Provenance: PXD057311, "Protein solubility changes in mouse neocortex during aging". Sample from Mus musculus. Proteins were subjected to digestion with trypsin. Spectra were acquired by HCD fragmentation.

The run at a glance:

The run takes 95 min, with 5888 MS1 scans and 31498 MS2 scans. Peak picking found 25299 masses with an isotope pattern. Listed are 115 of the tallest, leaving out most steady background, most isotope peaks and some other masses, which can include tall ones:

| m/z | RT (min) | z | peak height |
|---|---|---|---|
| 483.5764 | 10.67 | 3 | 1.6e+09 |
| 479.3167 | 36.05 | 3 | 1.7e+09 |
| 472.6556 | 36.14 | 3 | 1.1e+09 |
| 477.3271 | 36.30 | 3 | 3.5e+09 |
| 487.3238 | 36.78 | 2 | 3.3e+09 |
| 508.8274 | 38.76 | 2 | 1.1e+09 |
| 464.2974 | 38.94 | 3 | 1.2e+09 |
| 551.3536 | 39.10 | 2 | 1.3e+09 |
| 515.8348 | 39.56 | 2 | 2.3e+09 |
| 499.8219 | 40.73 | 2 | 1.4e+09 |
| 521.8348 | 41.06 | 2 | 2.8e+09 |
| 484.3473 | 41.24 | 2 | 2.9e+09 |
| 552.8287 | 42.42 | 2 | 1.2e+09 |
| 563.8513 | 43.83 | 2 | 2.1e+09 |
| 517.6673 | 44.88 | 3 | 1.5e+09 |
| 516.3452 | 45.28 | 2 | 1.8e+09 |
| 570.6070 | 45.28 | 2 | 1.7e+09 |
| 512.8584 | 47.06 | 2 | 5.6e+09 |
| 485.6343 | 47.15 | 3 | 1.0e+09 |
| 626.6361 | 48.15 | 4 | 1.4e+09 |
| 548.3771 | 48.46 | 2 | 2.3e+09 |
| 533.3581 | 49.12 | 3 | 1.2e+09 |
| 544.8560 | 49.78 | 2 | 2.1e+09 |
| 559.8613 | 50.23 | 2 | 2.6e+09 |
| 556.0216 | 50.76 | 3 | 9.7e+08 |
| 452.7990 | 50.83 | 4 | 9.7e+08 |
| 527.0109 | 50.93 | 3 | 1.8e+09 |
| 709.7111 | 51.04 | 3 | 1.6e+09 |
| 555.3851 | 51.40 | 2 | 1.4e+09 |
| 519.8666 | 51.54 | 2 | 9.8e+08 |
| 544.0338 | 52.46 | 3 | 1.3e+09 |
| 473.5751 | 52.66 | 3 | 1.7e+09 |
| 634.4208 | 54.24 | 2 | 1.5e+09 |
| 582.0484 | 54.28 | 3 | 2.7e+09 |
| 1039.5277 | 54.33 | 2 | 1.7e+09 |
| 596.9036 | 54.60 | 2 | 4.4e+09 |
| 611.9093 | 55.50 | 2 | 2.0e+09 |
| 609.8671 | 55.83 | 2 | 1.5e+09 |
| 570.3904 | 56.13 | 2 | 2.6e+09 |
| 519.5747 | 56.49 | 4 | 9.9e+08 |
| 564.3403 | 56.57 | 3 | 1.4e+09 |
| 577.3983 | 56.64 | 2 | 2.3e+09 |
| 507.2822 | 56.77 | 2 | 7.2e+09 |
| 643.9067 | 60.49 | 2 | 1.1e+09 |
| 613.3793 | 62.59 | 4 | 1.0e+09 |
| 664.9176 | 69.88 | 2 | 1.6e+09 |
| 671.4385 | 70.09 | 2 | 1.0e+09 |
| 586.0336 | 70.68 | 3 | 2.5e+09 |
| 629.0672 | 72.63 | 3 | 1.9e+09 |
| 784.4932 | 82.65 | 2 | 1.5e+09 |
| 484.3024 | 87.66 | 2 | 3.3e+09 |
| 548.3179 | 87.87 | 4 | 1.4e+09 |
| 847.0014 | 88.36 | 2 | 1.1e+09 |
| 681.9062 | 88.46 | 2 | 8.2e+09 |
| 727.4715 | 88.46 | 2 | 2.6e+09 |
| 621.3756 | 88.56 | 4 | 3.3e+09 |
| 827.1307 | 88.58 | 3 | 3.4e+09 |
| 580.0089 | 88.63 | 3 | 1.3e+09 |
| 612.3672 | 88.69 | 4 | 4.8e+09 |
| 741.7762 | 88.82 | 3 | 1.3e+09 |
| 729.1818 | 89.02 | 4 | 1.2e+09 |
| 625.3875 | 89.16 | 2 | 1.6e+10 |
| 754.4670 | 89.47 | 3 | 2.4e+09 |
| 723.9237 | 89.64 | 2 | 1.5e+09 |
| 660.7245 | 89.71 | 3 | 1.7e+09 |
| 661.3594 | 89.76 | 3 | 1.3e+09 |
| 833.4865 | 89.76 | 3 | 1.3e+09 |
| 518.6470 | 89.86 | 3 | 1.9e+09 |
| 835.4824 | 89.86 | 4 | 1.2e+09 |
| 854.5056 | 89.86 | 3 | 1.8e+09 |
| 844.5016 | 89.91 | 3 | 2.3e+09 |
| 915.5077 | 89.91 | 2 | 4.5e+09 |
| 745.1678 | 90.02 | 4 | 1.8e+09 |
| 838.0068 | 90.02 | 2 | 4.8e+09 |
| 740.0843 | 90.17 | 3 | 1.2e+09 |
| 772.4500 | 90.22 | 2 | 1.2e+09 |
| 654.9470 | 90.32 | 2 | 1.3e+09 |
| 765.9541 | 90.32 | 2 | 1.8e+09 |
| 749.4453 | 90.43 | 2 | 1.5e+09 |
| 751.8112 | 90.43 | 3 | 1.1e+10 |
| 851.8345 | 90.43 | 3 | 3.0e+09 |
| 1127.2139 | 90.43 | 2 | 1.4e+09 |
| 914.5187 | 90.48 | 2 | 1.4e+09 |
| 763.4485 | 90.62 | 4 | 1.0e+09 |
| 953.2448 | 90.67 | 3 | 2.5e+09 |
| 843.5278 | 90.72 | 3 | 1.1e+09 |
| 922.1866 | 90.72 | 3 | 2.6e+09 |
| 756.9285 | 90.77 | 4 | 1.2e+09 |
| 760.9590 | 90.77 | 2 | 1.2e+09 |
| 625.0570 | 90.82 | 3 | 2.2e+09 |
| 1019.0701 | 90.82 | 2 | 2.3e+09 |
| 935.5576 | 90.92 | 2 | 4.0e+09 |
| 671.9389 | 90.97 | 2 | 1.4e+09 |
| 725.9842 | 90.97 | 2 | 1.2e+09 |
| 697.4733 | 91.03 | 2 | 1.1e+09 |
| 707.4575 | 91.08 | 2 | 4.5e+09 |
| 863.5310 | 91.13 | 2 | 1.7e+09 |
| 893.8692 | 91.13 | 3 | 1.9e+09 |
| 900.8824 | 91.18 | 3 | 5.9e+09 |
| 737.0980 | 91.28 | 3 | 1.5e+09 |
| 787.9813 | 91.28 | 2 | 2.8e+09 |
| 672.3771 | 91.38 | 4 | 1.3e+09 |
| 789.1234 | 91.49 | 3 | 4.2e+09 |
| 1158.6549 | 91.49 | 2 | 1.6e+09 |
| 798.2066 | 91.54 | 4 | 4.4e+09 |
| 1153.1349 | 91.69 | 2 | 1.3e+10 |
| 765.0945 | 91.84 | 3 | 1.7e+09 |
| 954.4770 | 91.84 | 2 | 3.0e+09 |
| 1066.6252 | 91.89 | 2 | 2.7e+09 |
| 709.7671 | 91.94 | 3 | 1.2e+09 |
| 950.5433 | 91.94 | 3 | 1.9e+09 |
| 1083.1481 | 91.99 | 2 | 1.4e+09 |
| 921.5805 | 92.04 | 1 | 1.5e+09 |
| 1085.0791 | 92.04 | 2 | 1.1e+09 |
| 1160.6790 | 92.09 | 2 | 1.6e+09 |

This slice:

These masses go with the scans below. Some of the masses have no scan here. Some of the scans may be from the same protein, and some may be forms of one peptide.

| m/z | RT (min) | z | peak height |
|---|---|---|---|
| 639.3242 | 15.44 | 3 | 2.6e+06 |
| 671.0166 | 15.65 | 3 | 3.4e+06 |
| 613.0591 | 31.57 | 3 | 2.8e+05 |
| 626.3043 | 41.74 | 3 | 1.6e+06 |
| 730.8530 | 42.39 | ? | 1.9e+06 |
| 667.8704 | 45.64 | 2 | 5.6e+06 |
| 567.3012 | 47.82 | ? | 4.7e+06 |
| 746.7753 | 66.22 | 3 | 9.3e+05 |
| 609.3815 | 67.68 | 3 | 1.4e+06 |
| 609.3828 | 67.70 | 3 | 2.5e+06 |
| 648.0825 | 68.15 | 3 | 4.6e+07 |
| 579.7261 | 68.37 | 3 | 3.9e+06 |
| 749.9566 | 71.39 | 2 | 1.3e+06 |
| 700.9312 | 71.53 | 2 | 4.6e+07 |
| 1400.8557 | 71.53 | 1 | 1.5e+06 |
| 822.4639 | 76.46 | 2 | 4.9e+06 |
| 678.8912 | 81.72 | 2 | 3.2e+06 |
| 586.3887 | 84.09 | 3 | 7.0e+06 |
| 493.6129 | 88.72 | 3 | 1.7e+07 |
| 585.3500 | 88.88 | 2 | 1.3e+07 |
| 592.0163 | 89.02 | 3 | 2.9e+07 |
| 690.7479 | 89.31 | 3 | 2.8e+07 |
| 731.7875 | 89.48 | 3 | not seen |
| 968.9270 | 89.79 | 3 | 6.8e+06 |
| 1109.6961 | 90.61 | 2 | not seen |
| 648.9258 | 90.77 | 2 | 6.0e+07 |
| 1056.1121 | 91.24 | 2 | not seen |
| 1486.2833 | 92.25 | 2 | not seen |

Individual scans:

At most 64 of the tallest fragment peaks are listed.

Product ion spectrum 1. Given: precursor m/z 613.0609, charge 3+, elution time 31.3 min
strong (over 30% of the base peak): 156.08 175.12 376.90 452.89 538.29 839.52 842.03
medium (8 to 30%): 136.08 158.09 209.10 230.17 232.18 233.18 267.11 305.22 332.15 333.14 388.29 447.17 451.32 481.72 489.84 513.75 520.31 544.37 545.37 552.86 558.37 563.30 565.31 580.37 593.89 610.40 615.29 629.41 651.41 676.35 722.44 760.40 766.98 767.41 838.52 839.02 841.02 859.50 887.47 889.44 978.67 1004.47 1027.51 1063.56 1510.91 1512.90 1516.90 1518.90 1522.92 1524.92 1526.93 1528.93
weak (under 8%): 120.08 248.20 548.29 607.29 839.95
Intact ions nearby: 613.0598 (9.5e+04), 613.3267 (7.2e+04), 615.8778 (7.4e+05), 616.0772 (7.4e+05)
First choice: [+304.2071]-K[+304.2071]LQHAAEK[+304.2071]
How sure: strong
From: Adhesion G protein-coupled receptor B1 (Adgrb1, Q3UHD1)
Annotated peaks: 451.32 = y1, 580.37 = y2, 651.41 = y3, 722.44 = y4, 859.50 = y5, 978.67 = b3, 489.84 = b3++, 558.37 = b4++, 593.89 = b5++, 629.41 = b6++, 305.22 = whole tag

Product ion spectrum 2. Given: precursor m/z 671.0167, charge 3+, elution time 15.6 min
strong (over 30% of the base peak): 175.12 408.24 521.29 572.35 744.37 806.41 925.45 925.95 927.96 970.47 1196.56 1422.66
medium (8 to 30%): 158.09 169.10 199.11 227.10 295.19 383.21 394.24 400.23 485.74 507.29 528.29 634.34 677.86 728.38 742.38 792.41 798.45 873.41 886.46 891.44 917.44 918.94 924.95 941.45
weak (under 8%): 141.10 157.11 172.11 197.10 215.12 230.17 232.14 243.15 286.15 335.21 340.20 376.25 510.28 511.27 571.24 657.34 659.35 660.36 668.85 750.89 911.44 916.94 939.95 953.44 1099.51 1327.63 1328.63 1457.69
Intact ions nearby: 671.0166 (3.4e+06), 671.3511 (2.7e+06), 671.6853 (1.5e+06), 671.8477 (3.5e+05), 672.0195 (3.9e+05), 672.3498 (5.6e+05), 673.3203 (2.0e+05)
First choice: [+304.2071]-AGRPEPEPESEQPAGR
How sure: very strong
From: ubiquitinyl hydrolase 1 (Usp31, E9Q6Y8)
Annotated peaks: 175.12 = y1, 232.14 = y2, 400.23 = y4, 528.29 = y5, 657.34 = y6, 744.37 = y7, 873.41 = y8, 970.47 = y9, 485.74 = y9++, 1099.51 = y10, 1196.56 = y11, 1422.66 = y13, 376.25 = b1, 295.19 = b3++, 408.24 = b5++, 521.29 = b7++, 634.34 = b9++, 677.86 = b10++, 742.38 = b11++, 806.41 = b12++, 157.11 = y1-H2O, 158.09 = y1-NH3, 215.12 = y2-NH3, 286.15 = y3-NH3, 383.21 = y4-NH3, 511.27 = y5-NH3, 953.44 = y9-NH3, 572.35 = b3-NH3, 335.21 = b4-NH3++, 798.45 = b5-NH3, 668.85 = b10-H2O++, 141.10 = internal-PA-CO, 169.10 = internal-PA, 199.11 = internal-PE-CO, 227.10 = internal-PE, 571.24 = internal-PESEQ

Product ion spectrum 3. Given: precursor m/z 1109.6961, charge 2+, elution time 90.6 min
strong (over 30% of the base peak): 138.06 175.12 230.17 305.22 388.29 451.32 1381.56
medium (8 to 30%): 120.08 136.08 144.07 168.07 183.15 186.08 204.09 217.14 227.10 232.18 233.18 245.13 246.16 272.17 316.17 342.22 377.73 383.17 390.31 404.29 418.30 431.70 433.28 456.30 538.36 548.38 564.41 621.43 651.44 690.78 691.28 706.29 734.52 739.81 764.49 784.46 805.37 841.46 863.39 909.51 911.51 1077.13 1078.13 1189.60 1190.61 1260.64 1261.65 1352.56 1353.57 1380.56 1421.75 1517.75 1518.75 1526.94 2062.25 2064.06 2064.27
First choice: [+304.2071]-QVYVDK[+304.2071]LAELK[+304.2071]
How sure: strong
From: Heat shock 70 kDa protein 4 (Hspa4, Q61316)
Annotated peaks: 451.32 = y1, 564.41 = y2, 764.49 = y4, 433.28 = b1, 909.51 = b5, 136.08 = imm. Y, 305.22 = whole tag

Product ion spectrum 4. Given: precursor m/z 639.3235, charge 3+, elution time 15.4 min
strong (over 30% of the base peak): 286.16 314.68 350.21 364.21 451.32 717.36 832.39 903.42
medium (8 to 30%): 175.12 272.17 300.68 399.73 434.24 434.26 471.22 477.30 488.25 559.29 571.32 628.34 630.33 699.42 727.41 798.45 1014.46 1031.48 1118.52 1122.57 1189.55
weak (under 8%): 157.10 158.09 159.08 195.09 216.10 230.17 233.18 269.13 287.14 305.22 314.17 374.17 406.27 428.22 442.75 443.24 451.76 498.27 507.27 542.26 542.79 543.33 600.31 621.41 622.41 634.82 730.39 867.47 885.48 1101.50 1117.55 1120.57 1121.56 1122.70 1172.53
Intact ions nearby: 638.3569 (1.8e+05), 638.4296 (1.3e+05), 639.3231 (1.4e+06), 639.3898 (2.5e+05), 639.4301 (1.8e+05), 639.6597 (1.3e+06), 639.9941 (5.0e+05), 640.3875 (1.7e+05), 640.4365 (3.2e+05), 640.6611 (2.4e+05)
First choice: [+304.2071]-EHGVASQADSAAPSER
How sure: very strong
From: DnaJ homolog subfamily C member 2 (Dnajc2, P54103)
Annotated peaks: 175.12 = y1, 488.25 = y4, 559.29 = y5, 630.33 = y6, 717.36 = y7, 832.39 = y8, 903.42 = y9, 1031.48 = y10, 1118.52 = y11, 1189.55 = y12, 434.26 = b1, 571.32 = b2, 286.16 = b2++, 628.34 = b3, 314.68 = b3++, 727.41 = b4, 364.21 = b4++, 798.45 = b5, 399.73 = b5++, 885.48 = b6, 443.24 = b6++, 507.27 = b7++, 542.79 = b8++, 600.31 = b9++, 158.09 = y1-NH3, 287.14 = y2-NH3, 374.17 = y3-NH3, 471.22 = y4-NH3, 542.26 = y5-NH3, 1014.46 = y10-NH3, 1101.50 = y11-NH3, 1172.53 = y12-NH3, 867.47 = b6-H2O, 434.24 = b6-H2O++, 498.27 = b7-H2O++, 634.82 = b10-H2O++, 406.27 = a1, 543.33 = a2, 699.42 = a4, 157.10 = internal-GV, 159.08 = internal-AS, 195.09 = internal-HG, 216.10 = internal-SQ, 305.22 = whole tag

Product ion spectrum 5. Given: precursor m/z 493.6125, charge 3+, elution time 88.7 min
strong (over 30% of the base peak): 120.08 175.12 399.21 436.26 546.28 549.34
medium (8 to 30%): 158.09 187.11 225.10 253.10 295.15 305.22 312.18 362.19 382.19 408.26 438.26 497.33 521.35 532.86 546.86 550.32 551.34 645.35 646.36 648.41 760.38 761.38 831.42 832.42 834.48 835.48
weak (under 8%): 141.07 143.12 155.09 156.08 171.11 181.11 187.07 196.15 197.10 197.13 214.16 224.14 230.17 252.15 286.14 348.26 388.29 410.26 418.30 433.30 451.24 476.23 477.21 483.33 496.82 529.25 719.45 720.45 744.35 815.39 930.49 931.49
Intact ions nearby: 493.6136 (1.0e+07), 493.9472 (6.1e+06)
First choice: [+304.2071]-MIVADVFSHR
How sure: very strong
From: Ubiquitin carboxyl-terminal hydrolase 11 (Usp11, Q99K46)
Annotated peaks: 175.12 = y1, 312.18 = y2, 399.21 = y3, 546.28 = y4, 645.35 = y5, 760.38 = y6, 831.42 = y7, 930.49 = y8, 436.26 = b1, 549.34 = b2, 648.41 = b3, 719.45 = b4, 834.48 = b5, 158.09 = y1-NH3, 295.15 = y2-NH3, 382.19 = y3-NH3, 529.25 = y4-NH3, 408.26 = a1, 521.35 = a2, 143.12 = internal-VA-CO, 171.11 = internal-VA, 187.07 = internal-AD, 197.10 = internal-SH-CO, 225.10 = internal-SH, 286.14 = internal-VAD, 120.08 = imm. F, 305.22 = whole tag

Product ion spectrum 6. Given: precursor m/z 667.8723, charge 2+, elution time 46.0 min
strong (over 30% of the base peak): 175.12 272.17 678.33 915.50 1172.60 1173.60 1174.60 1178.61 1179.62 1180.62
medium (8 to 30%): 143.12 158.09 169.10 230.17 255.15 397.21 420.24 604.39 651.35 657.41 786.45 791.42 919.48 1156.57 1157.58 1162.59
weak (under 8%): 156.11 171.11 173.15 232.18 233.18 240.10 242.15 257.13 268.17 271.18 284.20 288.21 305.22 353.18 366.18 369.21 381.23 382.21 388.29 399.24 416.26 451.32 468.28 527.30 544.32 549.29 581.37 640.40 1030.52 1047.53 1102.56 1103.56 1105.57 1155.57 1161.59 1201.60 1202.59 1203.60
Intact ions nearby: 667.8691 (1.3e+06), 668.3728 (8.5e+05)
First choice: [+304.2071]-DEEIQQLR
How sure: very strong
From: Unconventional myosin-XVIIIa (Myo18a, Q9JMH9)
Annotated peaks: 175.12 = y1, 288.21 = y2, 416.26 = y3, 544.32 = y4, 657.41 = y5, 786.45 = y6, 915.50 = y7, 420.24 = b1, 549.29 = b2, 678.33 = b3, 791.42 = b4, 919.48 = b5, 1047.53 = b6, 158.09 = y1-NH3, 271.18 = y2-NH3, 399.24 = y3-NH3, 527.30 = y4-NH3, 305.22 = whole tag

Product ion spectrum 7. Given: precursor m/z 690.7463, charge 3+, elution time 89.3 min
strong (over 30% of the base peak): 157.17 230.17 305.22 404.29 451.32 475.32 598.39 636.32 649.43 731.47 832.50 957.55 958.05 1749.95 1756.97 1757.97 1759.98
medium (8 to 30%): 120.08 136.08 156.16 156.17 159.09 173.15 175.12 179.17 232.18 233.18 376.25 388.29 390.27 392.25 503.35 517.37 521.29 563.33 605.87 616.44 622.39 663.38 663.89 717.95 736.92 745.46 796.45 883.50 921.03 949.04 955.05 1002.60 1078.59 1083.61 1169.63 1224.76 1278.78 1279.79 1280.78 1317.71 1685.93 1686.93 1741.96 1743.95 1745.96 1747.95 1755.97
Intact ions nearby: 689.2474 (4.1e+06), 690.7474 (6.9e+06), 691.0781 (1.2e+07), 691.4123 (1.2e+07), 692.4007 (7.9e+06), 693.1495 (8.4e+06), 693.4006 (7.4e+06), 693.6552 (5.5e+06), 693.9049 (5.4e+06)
First choice: [+304.2071]-SEDK[+304.2071]GLSFFK[+304.2071]
How sure: very strong
From: ubiquitinyl hydrolase 1 (Usp31, E9Q6Y8)
Annotated peaks: 451.32 = y1, 598.39 = y2, 745.46 = y3, 832.50 = y4, 1002.60 = y6, 717.95 = y7++, 392.25 = b1, 521.29 = b2, 636.32 = b3, 563.33 = b5++, 663.38 = b7++, 736.92 = b8++, 120.08 = imm. F, 305.22 = whole tag, 663.89 = b7++ isotope

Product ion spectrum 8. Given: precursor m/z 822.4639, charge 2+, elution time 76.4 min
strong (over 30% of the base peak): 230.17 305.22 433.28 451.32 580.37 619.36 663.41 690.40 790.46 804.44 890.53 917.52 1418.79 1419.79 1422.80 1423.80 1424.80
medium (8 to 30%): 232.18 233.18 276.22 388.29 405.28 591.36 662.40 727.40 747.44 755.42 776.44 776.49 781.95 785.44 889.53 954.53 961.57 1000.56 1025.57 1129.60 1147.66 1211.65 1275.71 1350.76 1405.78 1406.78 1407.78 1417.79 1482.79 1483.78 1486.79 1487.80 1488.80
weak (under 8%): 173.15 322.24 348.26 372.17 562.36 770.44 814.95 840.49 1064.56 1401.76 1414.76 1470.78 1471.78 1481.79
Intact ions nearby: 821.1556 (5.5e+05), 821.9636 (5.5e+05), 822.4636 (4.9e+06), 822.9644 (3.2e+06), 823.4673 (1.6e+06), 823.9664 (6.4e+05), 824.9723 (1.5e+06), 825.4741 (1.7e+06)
First choice: [+304.2071]-QWANLM[+15.9949]EK[+304.2071]
How sure: very strong
From: Apolipoprotein E (Apoe, P08226)
Annotated peaks: 451.32 = y1, 580.37 = y2, 727.40 = y3, 840.49 = y4, 954.53 = y5, 1025.57 = y6, 1211.65 = y7, 433.28 = b1, 619.36 = b2, 690.40 = b3, 804.44 = b4, 917.52 = b5, 1064.56 = b6, 562.36 = y2-H2O, 663.41 = y3-CH4SO, 776.49 = y4-CH4SO, 890.53 = y5-CH4SO, 961.57 = y6-CH4SO, 1147.66 = y7-CH4SO, 1000.56 = b6-CH4SO, 1129.60 = b7-CH4SO, 405.28 = a1, 591.36 = a2, 662.40 = a3, 776.44 = a4, 889.53 = a5, 790.46 = p-CH4SO++, 372.17 = internal-WAN, 305.22 = whole tag

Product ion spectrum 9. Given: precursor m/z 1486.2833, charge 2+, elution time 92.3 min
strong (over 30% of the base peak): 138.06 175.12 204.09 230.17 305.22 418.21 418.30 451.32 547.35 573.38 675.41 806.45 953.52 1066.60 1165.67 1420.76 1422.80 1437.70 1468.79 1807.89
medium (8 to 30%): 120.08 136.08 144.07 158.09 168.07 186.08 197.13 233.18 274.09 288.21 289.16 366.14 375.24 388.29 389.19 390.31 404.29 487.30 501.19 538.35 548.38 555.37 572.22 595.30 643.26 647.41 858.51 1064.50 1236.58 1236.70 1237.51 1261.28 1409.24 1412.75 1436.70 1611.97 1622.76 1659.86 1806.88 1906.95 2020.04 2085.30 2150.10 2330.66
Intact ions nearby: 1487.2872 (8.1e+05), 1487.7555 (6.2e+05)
First choice: [+304.2071]-LEQMFLVALADTVATTSTELDENR
How sure: very strong
From: DmX-like protein 2 (Dmxl2, Q8BPN8)
Annotated peaks: 175.12 = y1, 289.16 = y2, 418.21 = y3, 1064.50 = y9, 1236.58 = y11, 1436.70 = y13, 1622.76 = y15, 1806.88 = y17, 418.30 = b1, 547.35 = b2, 675.41 = b3, 806.45 = b4, 953.52 = b5, 1066.60 = b6, 1165.67 = b7, 1236.70 = b8, 158.09 = y1-NH3, 390.31 = a1, 647.41 = a3, 120.08 = imm. F, 305.22 = whole tag, 1437.70 = y13 isotope

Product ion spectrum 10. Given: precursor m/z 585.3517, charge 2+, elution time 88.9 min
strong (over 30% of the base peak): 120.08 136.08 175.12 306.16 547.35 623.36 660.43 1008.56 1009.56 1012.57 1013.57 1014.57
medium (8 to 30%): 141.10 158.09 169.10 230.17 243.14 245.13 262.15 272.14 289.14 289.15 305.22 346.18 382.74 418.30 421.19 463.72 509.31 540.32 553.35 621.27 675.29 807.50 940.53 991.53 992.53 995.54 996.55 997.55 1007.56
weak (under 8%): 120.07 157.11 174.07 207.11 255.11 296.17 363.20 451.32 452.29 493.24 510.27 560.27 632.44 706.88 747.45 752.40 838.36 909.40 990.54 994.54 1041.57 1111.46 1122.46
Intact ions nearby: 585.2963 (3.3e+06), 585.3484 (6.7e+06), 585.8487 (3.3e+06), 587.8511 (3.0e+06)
First choice: [+304.2071]-LELFTSR
How sure: very strong
From: Cohesin subunit SA-2 (Stag2, O35638)
Annotated peaks: 175.12 = y1, 262.15 = y2, 363.20 = y3, 510.27 = y4, 623.36 = y5, 752.40 = y6, 418.30 = b1, 547.35 = b2, 660.43 = b3, 807.50 = b4, 157.11 = y1-H2O, 158.09 = y1-NH3, 245.13 = y2-NH3, 346.18 = y3-NH3, 493.24 = y4-NH3, 632.44 = a3, 120.08 = imm. F, 305.22 = whole tag

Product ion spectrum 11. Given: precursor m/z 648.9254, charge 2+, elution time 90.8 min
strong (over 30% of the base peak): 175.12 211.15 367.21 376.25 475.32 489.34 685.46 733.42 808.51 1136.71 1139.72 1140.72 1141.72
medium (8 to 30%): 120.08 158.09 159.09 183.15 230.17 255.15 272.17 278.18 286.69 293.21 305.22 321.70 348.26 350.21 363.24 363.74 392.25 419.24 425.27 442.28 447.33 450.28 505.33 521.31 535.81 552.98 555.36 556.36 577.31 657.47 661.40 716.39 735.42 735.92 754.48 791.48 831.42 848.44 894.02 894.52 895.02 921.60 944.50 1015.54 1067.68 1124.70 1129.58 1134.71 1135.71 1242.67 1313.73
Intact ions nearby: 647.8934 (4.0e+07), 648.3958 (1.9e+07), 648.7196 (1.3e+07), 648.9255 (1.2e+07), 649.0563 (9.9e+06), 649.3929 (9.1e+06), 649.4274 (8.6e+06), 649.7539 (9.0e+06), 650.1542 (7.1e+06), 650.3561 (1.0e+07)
First choice: [+304.2071]-ALPPALAALR
How sure: moderate
From: Geranylgeranyl transferase type-2 subunit alpha (Rabggta, Q9JHK4), if the peptide is right
Annotated peaks: 175.12 = y1, 808.51 = y8, 921.60 = y9, 376.25 = b1, 489.34 = b2, 754.48 = b5, 158.09 = y1-NH3, 791.48 = y8-NH3, 348.26 = a1, 305.22 = whole tag

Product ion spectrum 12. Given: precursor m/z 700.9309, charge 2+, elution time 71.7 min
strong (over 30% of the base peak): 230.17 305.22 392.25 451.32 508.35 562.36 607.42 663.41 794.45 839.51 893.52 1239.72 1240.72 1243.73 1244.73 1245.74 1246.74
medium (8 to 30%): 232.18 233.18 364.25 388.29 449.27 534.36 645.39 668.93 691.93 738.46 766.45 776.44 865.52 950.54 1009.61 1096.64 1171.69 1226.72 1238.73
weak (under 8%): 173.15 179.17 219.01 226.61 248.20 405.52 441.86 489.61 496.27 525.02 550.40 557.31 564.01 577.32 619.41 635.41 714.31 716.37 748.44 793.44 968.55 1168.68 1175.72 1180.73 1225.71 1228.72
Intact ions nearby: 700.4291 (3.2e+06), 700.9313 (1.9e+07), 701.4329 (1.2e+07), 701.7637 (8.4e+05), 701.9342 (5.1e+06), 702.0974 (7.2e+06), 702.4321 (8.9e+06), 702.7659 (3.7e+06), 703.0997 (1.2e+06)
First choice: [+304.2071]-SGLTMVGK[+304.2071]
How sure: very strong
From: BCAS3 microtubule associated cell migration factor (Bcas3, Q8CCN5)
Annotated peaks: 451.32 = y1, 508.35 = y2, 607.42 = y3, 738.46 = y4, 839.51 = y5, 1009.61 = y7, 392.25 = b1, 449.27 = b2, 562.36 = b3, 663.41 = b4, 794.45 = b5, 893.52 = b6, 950.54 = b7, 645.39 = b4-H2O, 776.44 = b5-H2O, 364.25 = a1, 534.36 = a3, 635.41 = a4, 766.45 = a5, 865.52 = a6, 691.93 = p-H2O++, 305.22 = whole tag

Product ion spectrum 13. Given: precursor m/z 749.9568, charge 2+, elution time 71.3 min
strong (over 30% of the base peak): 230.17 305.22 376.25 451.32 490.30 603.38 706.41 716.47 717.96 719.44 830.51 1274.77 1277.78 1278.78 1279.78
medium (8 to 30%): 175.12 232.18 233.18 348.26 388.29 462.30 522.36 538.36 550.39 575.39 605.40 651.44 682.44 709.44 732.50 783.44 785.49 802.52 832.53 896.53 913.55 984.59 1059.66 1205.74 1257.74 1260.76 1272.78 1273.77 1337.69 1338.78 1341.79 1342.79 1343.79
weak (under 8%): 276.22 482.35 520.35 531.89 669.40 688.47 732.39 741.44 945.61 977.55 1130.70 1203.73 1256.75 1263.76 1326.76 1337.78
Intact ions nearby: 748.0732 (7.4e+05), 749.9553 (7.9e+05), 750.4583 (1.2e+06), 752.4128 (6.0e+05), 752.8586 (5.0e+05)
First choice: [+304.2071]-ANLLNM[+15.9949]AK[+304.2071]
How sure: very strong
From: RUN and FYVE domain-containing protein 2 (Rufy2, Q8R4C2)
Annotated peaks: 451.32 = y1, 522.36 = y2, 669.40 = y3, 783.44 = y4, 896.53 = y5, 376.25 = b1, 490.30 = b2, 603.38 = b3, 716.47 = b4, 830.51 = b5, 977.55 = b6, 605.40 = y3-CH4SO, 719.44 = y4-CH4SO, 832.53 = y5-CH4SO, 945.61 = y6-CH4SO, 1059.66 = y7-CH4SO, 913.55 = b6-CH4SO, 984.59 = b7-CH4SO, 348.26 = a1, 462.30 = a2, 575.39 = a3, 688.47 = a4, 802.52 = a5, 717.96 = p-CH4SO++, 741.44 = p-NH3++, 305.22 = whole tag

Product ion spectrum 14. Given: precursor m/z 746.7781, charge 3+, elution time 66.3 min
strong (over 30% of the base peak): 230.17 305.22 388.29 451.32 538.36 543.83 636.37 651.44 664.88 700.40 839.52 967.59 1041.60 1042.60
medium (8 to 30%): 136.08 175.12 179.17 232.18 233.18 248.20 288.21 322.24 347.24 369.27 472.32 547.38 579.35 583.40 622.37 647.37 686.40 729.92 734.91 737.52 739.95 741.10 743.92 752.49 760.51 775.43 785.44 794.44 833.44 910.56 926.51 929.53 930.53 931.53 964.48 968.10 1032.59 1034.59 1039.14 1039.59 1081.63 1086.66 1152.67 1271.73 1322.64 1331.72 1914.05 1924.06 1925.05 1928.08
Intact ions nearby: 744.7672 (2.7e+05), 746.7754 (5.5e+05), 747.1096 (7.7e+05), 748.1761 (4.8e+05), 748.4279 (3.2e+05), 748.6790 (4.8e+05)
First choice: [+304.2071]-K[+304.2071]SFDANGASTLSK[+304.2071]
How sure: very strong
From: WW domain-containing adapter protein with coiled-coil (Wac, Q924H7)
Annotated peaks: 451.32 = y1, 538.36 = y2, 651.44 = y3, 752.49 = y4, 839.52 = y5, 910.56 = y6, 967.59 = y7, 1081.63 = y8, 1152.67 = y9, 737.52 = b1, 369.27 = b1++, 1086.66 = b4, 543.83 = b4++, 579.35 = b5++, 1271.73 = b6, 636.37 = b6++, 664.88 = b7++, 700.40 = b8++, 743.92 = b9++, 794.44 = b10++, 734.91 = b9-H2O++, 785.44 = b10-H2O++, 741.10 = p-NH3+++, 305.22 = whole tag

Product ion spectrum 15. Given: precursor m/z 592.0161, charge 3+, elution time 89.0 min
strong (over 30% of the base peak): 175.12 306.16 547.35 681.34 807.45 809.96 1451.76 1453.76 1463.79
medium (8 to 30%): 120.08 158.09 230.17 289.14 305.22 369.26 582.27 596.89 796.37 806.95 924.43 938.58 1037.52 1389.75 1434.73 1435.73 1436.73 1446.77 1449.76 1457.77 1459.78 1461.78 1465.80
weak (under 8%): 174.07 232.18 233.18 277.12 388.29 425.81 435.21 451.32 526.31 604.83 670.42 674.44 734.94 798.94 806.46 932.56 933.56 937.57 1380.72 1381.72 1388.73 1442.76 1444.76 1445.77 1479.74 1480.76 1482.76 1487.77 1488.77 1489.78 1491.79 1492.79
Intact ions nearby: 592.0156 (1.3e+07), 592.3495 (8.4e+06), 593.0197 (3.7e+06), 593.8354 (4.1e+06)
First choice: [+304.2071]-K[+304.2071]LQDVFEMR
How sure: very strong
From: Bromodomain-containing protein 4 (Brd4, Q9ESU6) (or a close relative)
Annotated peaks: 175.12 = y1, 306.16 = y2, 435.21 = y3, 582.27 = y4, 681.34 = y5, 796.37 = y6, 924.43 = y7, 1037.52 = y8, 369.26 = b1++, 425.81 = b2++, 547.35 = b4++, 596.89 = b5++, 670.42 = b6++, 734.94 = b7++, 158.09 = y1-NH3, 289.14 = y2-NH3, 277.12 = internal-FE, 120.08 = imm. F, 305.22 = whole tag

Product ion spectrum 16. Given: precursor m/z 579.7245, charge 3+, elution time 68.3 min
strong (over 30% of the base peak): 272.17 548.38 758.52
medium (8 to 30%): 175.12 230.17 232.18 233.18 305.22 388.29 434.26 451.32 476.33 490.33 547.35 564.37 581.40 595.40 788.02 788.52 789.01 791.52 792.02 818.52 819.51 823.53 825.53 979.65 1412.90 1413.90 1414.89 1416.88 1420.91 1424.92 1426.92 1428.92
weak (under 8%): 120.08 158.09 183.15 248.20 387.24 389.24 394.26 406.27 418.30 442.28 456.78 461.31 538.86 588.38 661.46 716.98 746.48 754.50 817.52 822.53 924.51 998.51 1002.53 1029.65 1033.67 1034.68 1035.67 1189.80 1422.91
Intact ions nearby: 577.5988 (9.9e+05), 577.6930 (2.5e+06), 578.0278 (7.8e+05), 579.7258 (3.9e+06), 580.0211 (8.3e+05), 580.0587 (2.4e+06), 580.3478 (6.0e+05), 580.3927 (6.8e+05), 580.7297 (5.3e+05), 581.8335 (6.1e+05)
First choice: [+304.2071]-ELK[+304.2071]PLPK[+304.2071]
How sure: very strong
From: Serum response factor-binding protein 1 (Srfbp1, Q9CZ91)
Annotated peaks: 451.32 = y1, 548.38 = y2, 661.46 = y3, 758.52 = y4, 434.26 = b1, 547.35 = b2, 979.65 = b3, 490.33 = b3++, 538.86 = b4++, 1189.80 = b5, 595.40 = b5++, 406.27 = a1, 305.22 = whole tag

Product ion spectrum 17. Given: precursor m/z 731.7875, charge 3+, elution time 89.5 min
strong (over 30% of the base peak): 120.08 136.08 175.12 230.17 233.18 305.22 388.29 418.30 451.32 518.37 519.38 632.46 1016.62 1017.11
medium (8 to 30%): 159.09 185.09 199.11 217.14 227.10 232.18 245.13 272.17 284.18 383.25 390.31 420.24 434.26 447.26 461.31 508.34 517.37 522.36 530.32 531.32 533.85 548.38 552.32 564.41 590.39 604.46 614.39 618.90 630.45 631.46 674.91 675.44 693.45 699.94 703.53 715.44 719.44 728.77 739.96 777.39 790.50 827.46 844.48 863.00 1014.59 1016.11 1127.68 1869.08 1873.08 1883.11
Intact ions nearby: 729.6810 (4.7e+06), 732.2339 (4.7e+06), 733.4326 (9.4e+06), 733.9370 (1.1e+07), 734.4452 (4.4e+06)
First choice: [+304.2071]-LSK[+304.2071]ELGIETYK[+304.2071]
How sure: very strong
From: Amine oxidase [flavin-containing] A (Maoa, Q64133)
Annotated peaks: 451.32 = y1, 614.39 = y2, 715.44 = y3, 844.48 = y4, 1014.59 = y6, 1127.68 = y7, 418.30 = b1, 533.85 = b4++, 590.39 = b5++, 618.90 = b6++, 675.44 = b7++, 739.96 = b8++, 827.46 = y4-NH3, 390.31 = a1, 136.08 = imm. Y, 305.22 = whole tag

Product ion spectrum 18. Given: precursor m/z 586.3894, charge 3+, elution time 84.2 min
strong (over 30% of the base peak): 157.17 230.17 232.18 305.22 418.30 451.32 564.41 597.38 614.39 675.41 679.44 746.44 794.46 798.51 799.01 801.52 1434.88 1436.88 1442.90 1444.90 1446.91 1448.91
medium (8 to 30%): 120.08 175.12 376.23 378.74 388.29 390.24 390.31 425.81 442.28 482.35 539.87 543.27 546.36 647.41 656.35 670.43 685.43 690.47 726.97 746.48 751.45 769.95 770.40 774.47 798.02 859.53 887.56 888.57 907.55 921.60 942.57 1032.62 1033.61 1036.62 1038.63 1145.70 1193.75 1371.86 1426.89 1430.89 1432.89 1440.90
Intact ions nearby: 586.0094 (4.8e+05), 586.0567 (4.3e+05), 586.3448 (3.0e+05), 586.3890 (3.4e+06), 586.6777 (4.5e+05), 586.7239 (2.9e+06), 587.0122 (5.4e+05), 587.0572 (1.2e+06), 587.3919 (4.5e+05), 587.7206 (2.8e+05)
First choice: [+304.2071]-LK[+304.2071]IDDIK[+304.2071]
How sure: very strong
From: RUN and FYVE domain-containing protein 2 (Rufy2, Q8R4C2)
Annotated peaks: 451.32 = y1, 564.41 = y2, 679.44 = y3, 794.46 = y4, 907.55 = y5, 670.43 = y6++, 418.30 = b1, 425.81 = b2++, 482.35 = b3++, 539.87 = b4++, 1193.75 = b5, 597.38 = b5++, 390.31 = a1, 305.22 = whole tag

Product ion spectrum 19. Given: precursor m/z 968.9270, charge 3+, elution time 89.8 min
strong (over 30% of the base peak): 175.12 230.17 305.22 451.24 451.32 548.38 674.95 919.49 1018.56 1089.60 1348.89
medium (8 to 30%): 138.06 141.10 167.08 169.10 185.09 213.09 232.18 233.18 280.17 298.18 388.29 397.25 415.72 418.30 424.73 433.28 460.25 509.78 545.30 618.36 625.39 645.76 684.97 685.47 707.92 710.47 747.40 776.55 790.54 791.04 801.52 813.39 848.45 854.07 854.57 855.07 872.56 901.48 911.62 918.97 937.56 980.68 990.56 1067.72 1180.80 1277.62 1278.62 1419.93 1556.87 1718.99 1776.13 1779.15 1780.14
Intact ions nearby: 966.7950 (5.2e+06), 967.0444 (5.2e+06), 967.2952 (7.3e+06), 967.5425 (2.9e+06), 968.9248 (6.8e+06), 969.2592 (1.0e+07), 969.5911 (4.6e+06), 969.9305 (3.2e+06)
First choice: [+304.2071]-QGQETAVAPSLVAPALSK[+304.2071]PK[+304.2071]
How sure: very strong
From: Microtubule-associated protein RP/EB family member 1 (Mapre1, Q61166)
Annotated peaks: 451.32 = y1, 548.38 = y2, 980.68 = y3, 1067.72 = y4, 1180.80 = y5, 1348.89 = y7, 674.95 = y7++, 1419.93 = y8, 710.47 = y8++, 433.28 = b1, 618.36 = b3, 747.40 = b4, 848.45 = b5, 919.49 = b6, 1018.56 = b7, 1089.60 = b8, 1556.87 = b13, 901.48 = b6-H2O, 990.56 = a7, 141.10 = internal-AP-CO, 167.08 = internal-PS-H2O, 169.10 = internal-AP, 185.09 = internal-PS, 280.17 = internal-PSL-H2O, 298.18 = internal-PSL, 397.25 = internal-PSLV, 801.52 = internal-PALSK[+304.2071], 305.22 = whole tag

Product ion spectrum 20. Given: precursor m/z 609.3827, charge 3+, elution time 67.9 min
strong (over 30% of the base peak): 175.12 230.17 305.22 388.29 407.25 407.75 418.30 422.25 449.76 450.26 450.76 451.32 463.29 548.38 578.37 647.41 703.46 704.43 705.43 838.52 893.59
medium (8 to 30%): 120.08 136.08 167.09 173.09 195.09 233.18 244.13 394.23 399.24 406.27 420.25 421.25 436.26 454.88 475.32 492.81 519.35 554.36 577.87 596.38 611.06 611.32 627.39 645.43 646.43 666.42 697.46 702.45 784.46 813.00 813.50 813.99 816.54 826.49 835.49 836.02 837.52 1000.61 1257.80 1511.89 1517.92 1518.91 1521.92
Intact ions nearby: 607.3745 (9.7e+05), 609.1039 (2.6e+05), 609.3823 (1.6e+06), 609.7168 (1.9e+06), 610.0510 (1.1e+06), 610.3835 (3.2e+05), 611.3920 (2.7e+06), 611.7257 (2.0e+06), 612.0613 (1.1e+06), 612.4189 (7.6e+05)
First choice: [+304.2071]-TIQGHGLLGPPK[+304.2071]
How sure: very strong
From: Zinc finger protein 362 (Zfp362, B1ASA5)
Annotated peaks: 451.32 = y1, 548.38 = y2, 645.43 = y3, 702.45 = y4, 406.27 = b1, 519.35 = b2, 647.41 = b3, 704.43 = b4, 421.25 = b5++, 449.76 = b6++, 305.22 = whole tag

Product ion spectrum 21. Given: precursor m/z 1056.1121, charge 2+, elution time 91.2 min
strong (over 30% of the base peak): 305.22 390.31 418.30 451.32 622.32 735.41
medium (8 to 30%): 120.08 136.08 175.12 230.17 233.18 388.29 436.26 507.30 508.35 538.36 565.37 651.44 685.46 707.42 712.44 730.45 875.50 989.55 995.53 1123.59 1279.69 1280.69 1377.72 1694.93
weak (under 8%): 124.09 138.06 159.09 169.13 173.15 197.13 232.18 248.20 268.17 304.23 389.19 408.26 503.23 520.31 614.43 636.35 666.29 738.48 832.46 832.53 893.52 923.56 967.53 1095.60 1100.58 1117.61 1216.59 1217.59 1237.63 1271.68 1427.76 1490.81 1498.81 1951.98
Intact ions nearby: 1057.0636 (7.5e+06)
First choice: [+304.2071]-IPVAFPSGDANSLSK[+304.2071]
How sure: very strong
From: DmX-like protein 2 (Dmxl2, Q8BPN8)
Annotated peaks: 451.32 = y1, 538.36 = y2, 651.44 = y3, 738.48 = y4, 923.56 = y6, 1095.60 = y8, 1279.69 = y10, 418.30 = b1, 614.43 = b3, 685.46 = b4, 832.53 = b5, 390.31 = a1, 268.17 = internal-PVA, 389.19 = internal-FPSG, 120.08 = imm. F, 305.22 = whole tag, 1280.69 = y10 isotope

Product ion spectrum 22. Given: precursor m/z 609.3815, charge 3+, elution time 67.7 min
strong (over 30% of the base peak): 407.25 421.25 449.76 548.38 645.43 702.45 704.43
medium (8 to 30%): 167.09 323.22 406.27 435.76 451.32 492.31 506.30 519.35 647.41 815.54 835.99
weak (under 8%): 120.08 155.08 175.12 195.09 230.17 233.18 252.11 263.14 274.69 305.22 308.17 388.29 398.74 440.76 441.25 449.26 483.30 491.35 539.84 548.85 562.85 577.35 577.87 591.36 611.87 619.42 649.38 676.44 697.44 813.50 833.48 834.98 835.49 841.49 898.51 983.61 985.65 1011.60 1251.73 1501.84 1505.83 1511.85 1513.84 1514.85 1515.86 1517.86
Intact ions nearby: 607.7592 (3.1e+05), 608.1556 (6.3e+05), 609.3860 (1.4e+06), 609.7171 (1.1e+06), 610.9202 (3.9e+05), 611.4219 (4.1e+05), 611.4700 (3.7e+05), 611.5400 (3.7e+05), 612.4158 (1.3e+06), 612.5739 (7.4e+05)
Same precursor as scan 20 and at about the same time. The peaks in common include that scan's b3, b4, b5++, b6++, y1, y2, y3 and y4.
First choice: [+304.2071]-TIQGHGLLGPPK[+304.2071]
How sure: very strong
From: Zinc finger protein 362 (Zfp362, B1ASA5)
Annotated peaks: 451.32 = y1, 548.38 = y2, 274.69 = y2++, 645.43 = y3, 323.22 = y3++, 702.45 = y4, 815.54 = y5, 985.65 = y7, 406.27 = b1, 519.35 = b2, 647.41 = b3, 704.43 = b4, 841.49 = b5, 421.25 = b5++, 898.51 = b6, 449.76 = b6++, 1011.60 = b7, 506.30 = b7++, 562.85 = b8++, 591.36 = b9++, 440.76 = b6-H2O++, 441.25 = b6-NH3++, 491.35 = a2, 619.42 = a3, 676.44 = a4, 813.50 = a5, 983.61 = a7, 155.08 = internal-GP, 167.09 = internal-GH-CO, 195.09 = internal-GH, 252.11 = internal-GHG, 308.17 = internal-HGL, 305.22 = whole tag

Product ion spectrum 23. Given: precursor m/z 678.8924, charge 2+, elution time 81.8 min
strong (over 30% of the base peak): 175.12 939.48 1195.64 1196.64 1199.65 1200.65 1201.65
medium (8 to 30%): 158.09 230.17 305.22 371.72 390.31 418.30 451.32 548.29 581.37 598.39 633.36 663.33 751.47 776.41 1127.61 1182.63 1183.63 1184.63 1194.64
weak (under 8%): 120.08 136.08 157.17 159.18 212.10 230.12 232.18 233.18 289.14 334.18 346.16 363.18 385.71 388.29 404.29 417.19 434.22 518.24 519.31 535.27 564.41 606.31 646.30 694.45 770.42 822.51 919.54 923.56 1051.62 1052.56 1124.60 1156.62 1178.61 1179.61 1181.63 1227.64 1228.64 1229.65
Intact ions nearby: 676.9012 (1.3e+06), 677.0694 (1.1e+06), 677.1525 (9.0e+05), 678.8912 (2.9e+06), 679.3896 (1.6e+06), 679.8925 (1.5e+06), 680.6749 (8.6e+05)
First choice: [+304.2071]-LYLGATAGMR
How sure: moderate
Other candidates: [+304.2071]-IYLGATAGMR [very weak]
Leucine and isoleucine cannot be told apart here.
From: Ectonucleoside triphosphate diphosphohydrolase 2 (Entpd2, O55026) (or a close relative)
Annotated peaks for the first candidate: 175.12 = y1, 363.18 = y3, 434.22 = y4, 535.27 = y5, 606.31 = y6, 663.33 = y7, 776.41 = y8, 939.48 = y9, 418.30 = b1, 581.37 = b2, 694.45 = b3, 751.47 = b4, 822.51 = b5, 923.56 = b6, 1051.62 = b8, 158.09 = y1-NH3, 289.14 = y2-NH3, 346.16 = y3-NH3, 417.19 = y4-NH3, 518.24 = y5-NH3, 646.30 = y7-NH3, 390.31 = a1, 212.10 = internal-GAT-H2O, 230.12 = internal-GAT, 334.18 = internal-YLG, 136.08 = imm. Y, 305.22 = whole tag

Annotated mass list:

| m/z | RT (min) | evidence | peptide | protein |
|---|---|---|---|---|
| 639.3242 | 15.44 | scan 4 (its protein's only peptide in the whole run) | [+304.2071]-EHGVASQADSAAPSER | Dnajc2 (rests on one peptide) |
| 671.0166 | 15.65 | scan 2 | [+304.2071]-AGRPEPEPESEQPAGR | Usp31 |
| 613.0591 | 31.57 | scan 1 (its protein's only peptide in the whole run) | [+304.2071]-K[+304.2071]LQHAAEK[+304.2071] | Adgrb1 (rests on one peptide) |
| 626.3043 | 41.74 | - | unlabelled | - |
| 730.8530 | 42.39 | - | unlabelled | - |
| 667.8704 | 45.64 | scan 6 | [+304.2071]-DEEIQQLR | Myo18a |
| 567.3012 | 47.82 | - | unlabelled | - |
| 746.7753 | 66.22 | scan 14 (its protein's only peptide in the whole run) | [+304.2071]-K[+304.2071]SFDANGASTLSK[+304.2071] | Wac (rests on one peptide) |
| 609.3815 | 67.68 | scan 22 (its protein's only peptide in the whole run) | [+304.2071]-TIQGHGLLGPPK[+304.2071] | Zfp362 (rests on one peptide) |
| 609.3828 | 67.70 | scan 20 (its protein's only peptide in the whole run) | [+304.2071]-TIQGHGLLGPPK[+304.2071] | Zfp362 (rests on one peptide) |
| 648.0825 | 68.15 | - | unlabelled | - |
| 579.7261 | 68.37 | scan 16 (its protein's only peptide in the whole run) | [+304.2071]-ELK[+304.2071]PLPK[+304.2071] | Srfbp1 (rests on one peptide) |
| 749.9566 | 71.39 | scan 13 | [+304.2071]-ANLLNM[+15.9949]AK[+304.2071] | Rufy2 |
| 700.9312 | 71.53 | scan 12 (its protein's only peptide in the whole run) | [+304.2071]-SGLTMVGK[+304.2071] | Bcas3 (rests on one peptide) |
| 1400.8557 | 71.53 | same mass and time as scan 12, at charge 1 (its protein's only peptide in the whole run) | [+304.2071]-SGLTMVGK[+304.2071] | Bcas3 (rests on one peptide) |
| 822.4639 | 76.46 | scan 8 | [+304.2071]-QWANLM[+15.9949]EK[+304.2071] | Apoe |
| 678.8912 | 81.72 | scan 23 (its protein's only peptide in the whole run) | [+304.2071]-LYLGATAGMR (I or L uncertain) | Entpd2 (or a close relative) (rests on one peptide) |
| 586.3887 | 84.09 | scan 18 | [+304.2071]-LK[+304.2071]IDDIK[+304.2071] | Rufy2 |
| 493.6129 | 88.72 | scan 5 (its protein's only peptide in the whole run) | [+304.2071]-MIVADVFSHR | Usp11 (rests on one peptide) |
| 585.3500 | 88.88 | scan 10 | [+304.2071]-LELFTSR | Stag2 |
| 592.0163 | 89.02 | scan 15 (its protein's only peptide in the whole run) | [+304.2071]-K[+304.2071]LQDVFEMR | Brd4 (or a close relative) (rests on one peptide) |
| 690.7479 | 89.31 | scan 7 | [+304.2071]-SEDK[+304.2071]GLSFFK[+304.2071] | Usp31 |
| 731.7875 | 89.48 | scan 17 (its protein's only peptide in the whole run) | [+304.2071]-LSK[+304.2071]ELGIETYK[+304.2071] | Maoa (rests on one peptide) |
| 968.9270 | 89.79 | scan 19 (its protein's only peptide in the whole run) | [+304.2071]-QGQETAVAPSLVAPALSK[+304.2071]PK[+304.2071] | Mapre1 (rests on one peptide) |
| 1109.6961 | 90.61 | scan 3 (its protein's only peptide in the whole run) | [+304.2071]-QVYVDK[+304.2071]LAELK[+304.2071] | Hspa4 (rests on one peptide) |
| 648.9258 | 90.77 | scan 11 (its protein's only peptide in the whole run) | [+304.2071]-ALPPALAALR (uncertain) | Rabggta, if the peptide is right (rests on one peptide) |
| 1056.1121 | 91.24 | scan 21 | [+304.2071]-IPVAFPSGDANSLSK[+304.2071] | Dmxl2 |
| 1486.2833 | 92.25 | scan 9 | [+304.2071]-LEQMFLVALADTVATTSTELDENR | Dmxl2 |

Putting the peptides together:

- Scans 2 and 7: 2 peptides of ubiquitinyl hydrolase 1 (Usp31, E9Q6Y8). These scans cover residues 158-173 and 1215-1224 of its 1344 residues.
- Scans 9 and 21: 2 peptides of DmX-like protein 2 (Dmxl2, Q8BPN8). These scans cover residues 546-560 and 1528-1551 of its 3032 residues.
- Scans 13 and 18: 2 peptides of RUN and FYVE domain-containing protein 2 (Rufy2, Q8R4C2). These scans cover residues 12-19 and 520-526 of its 606 residues.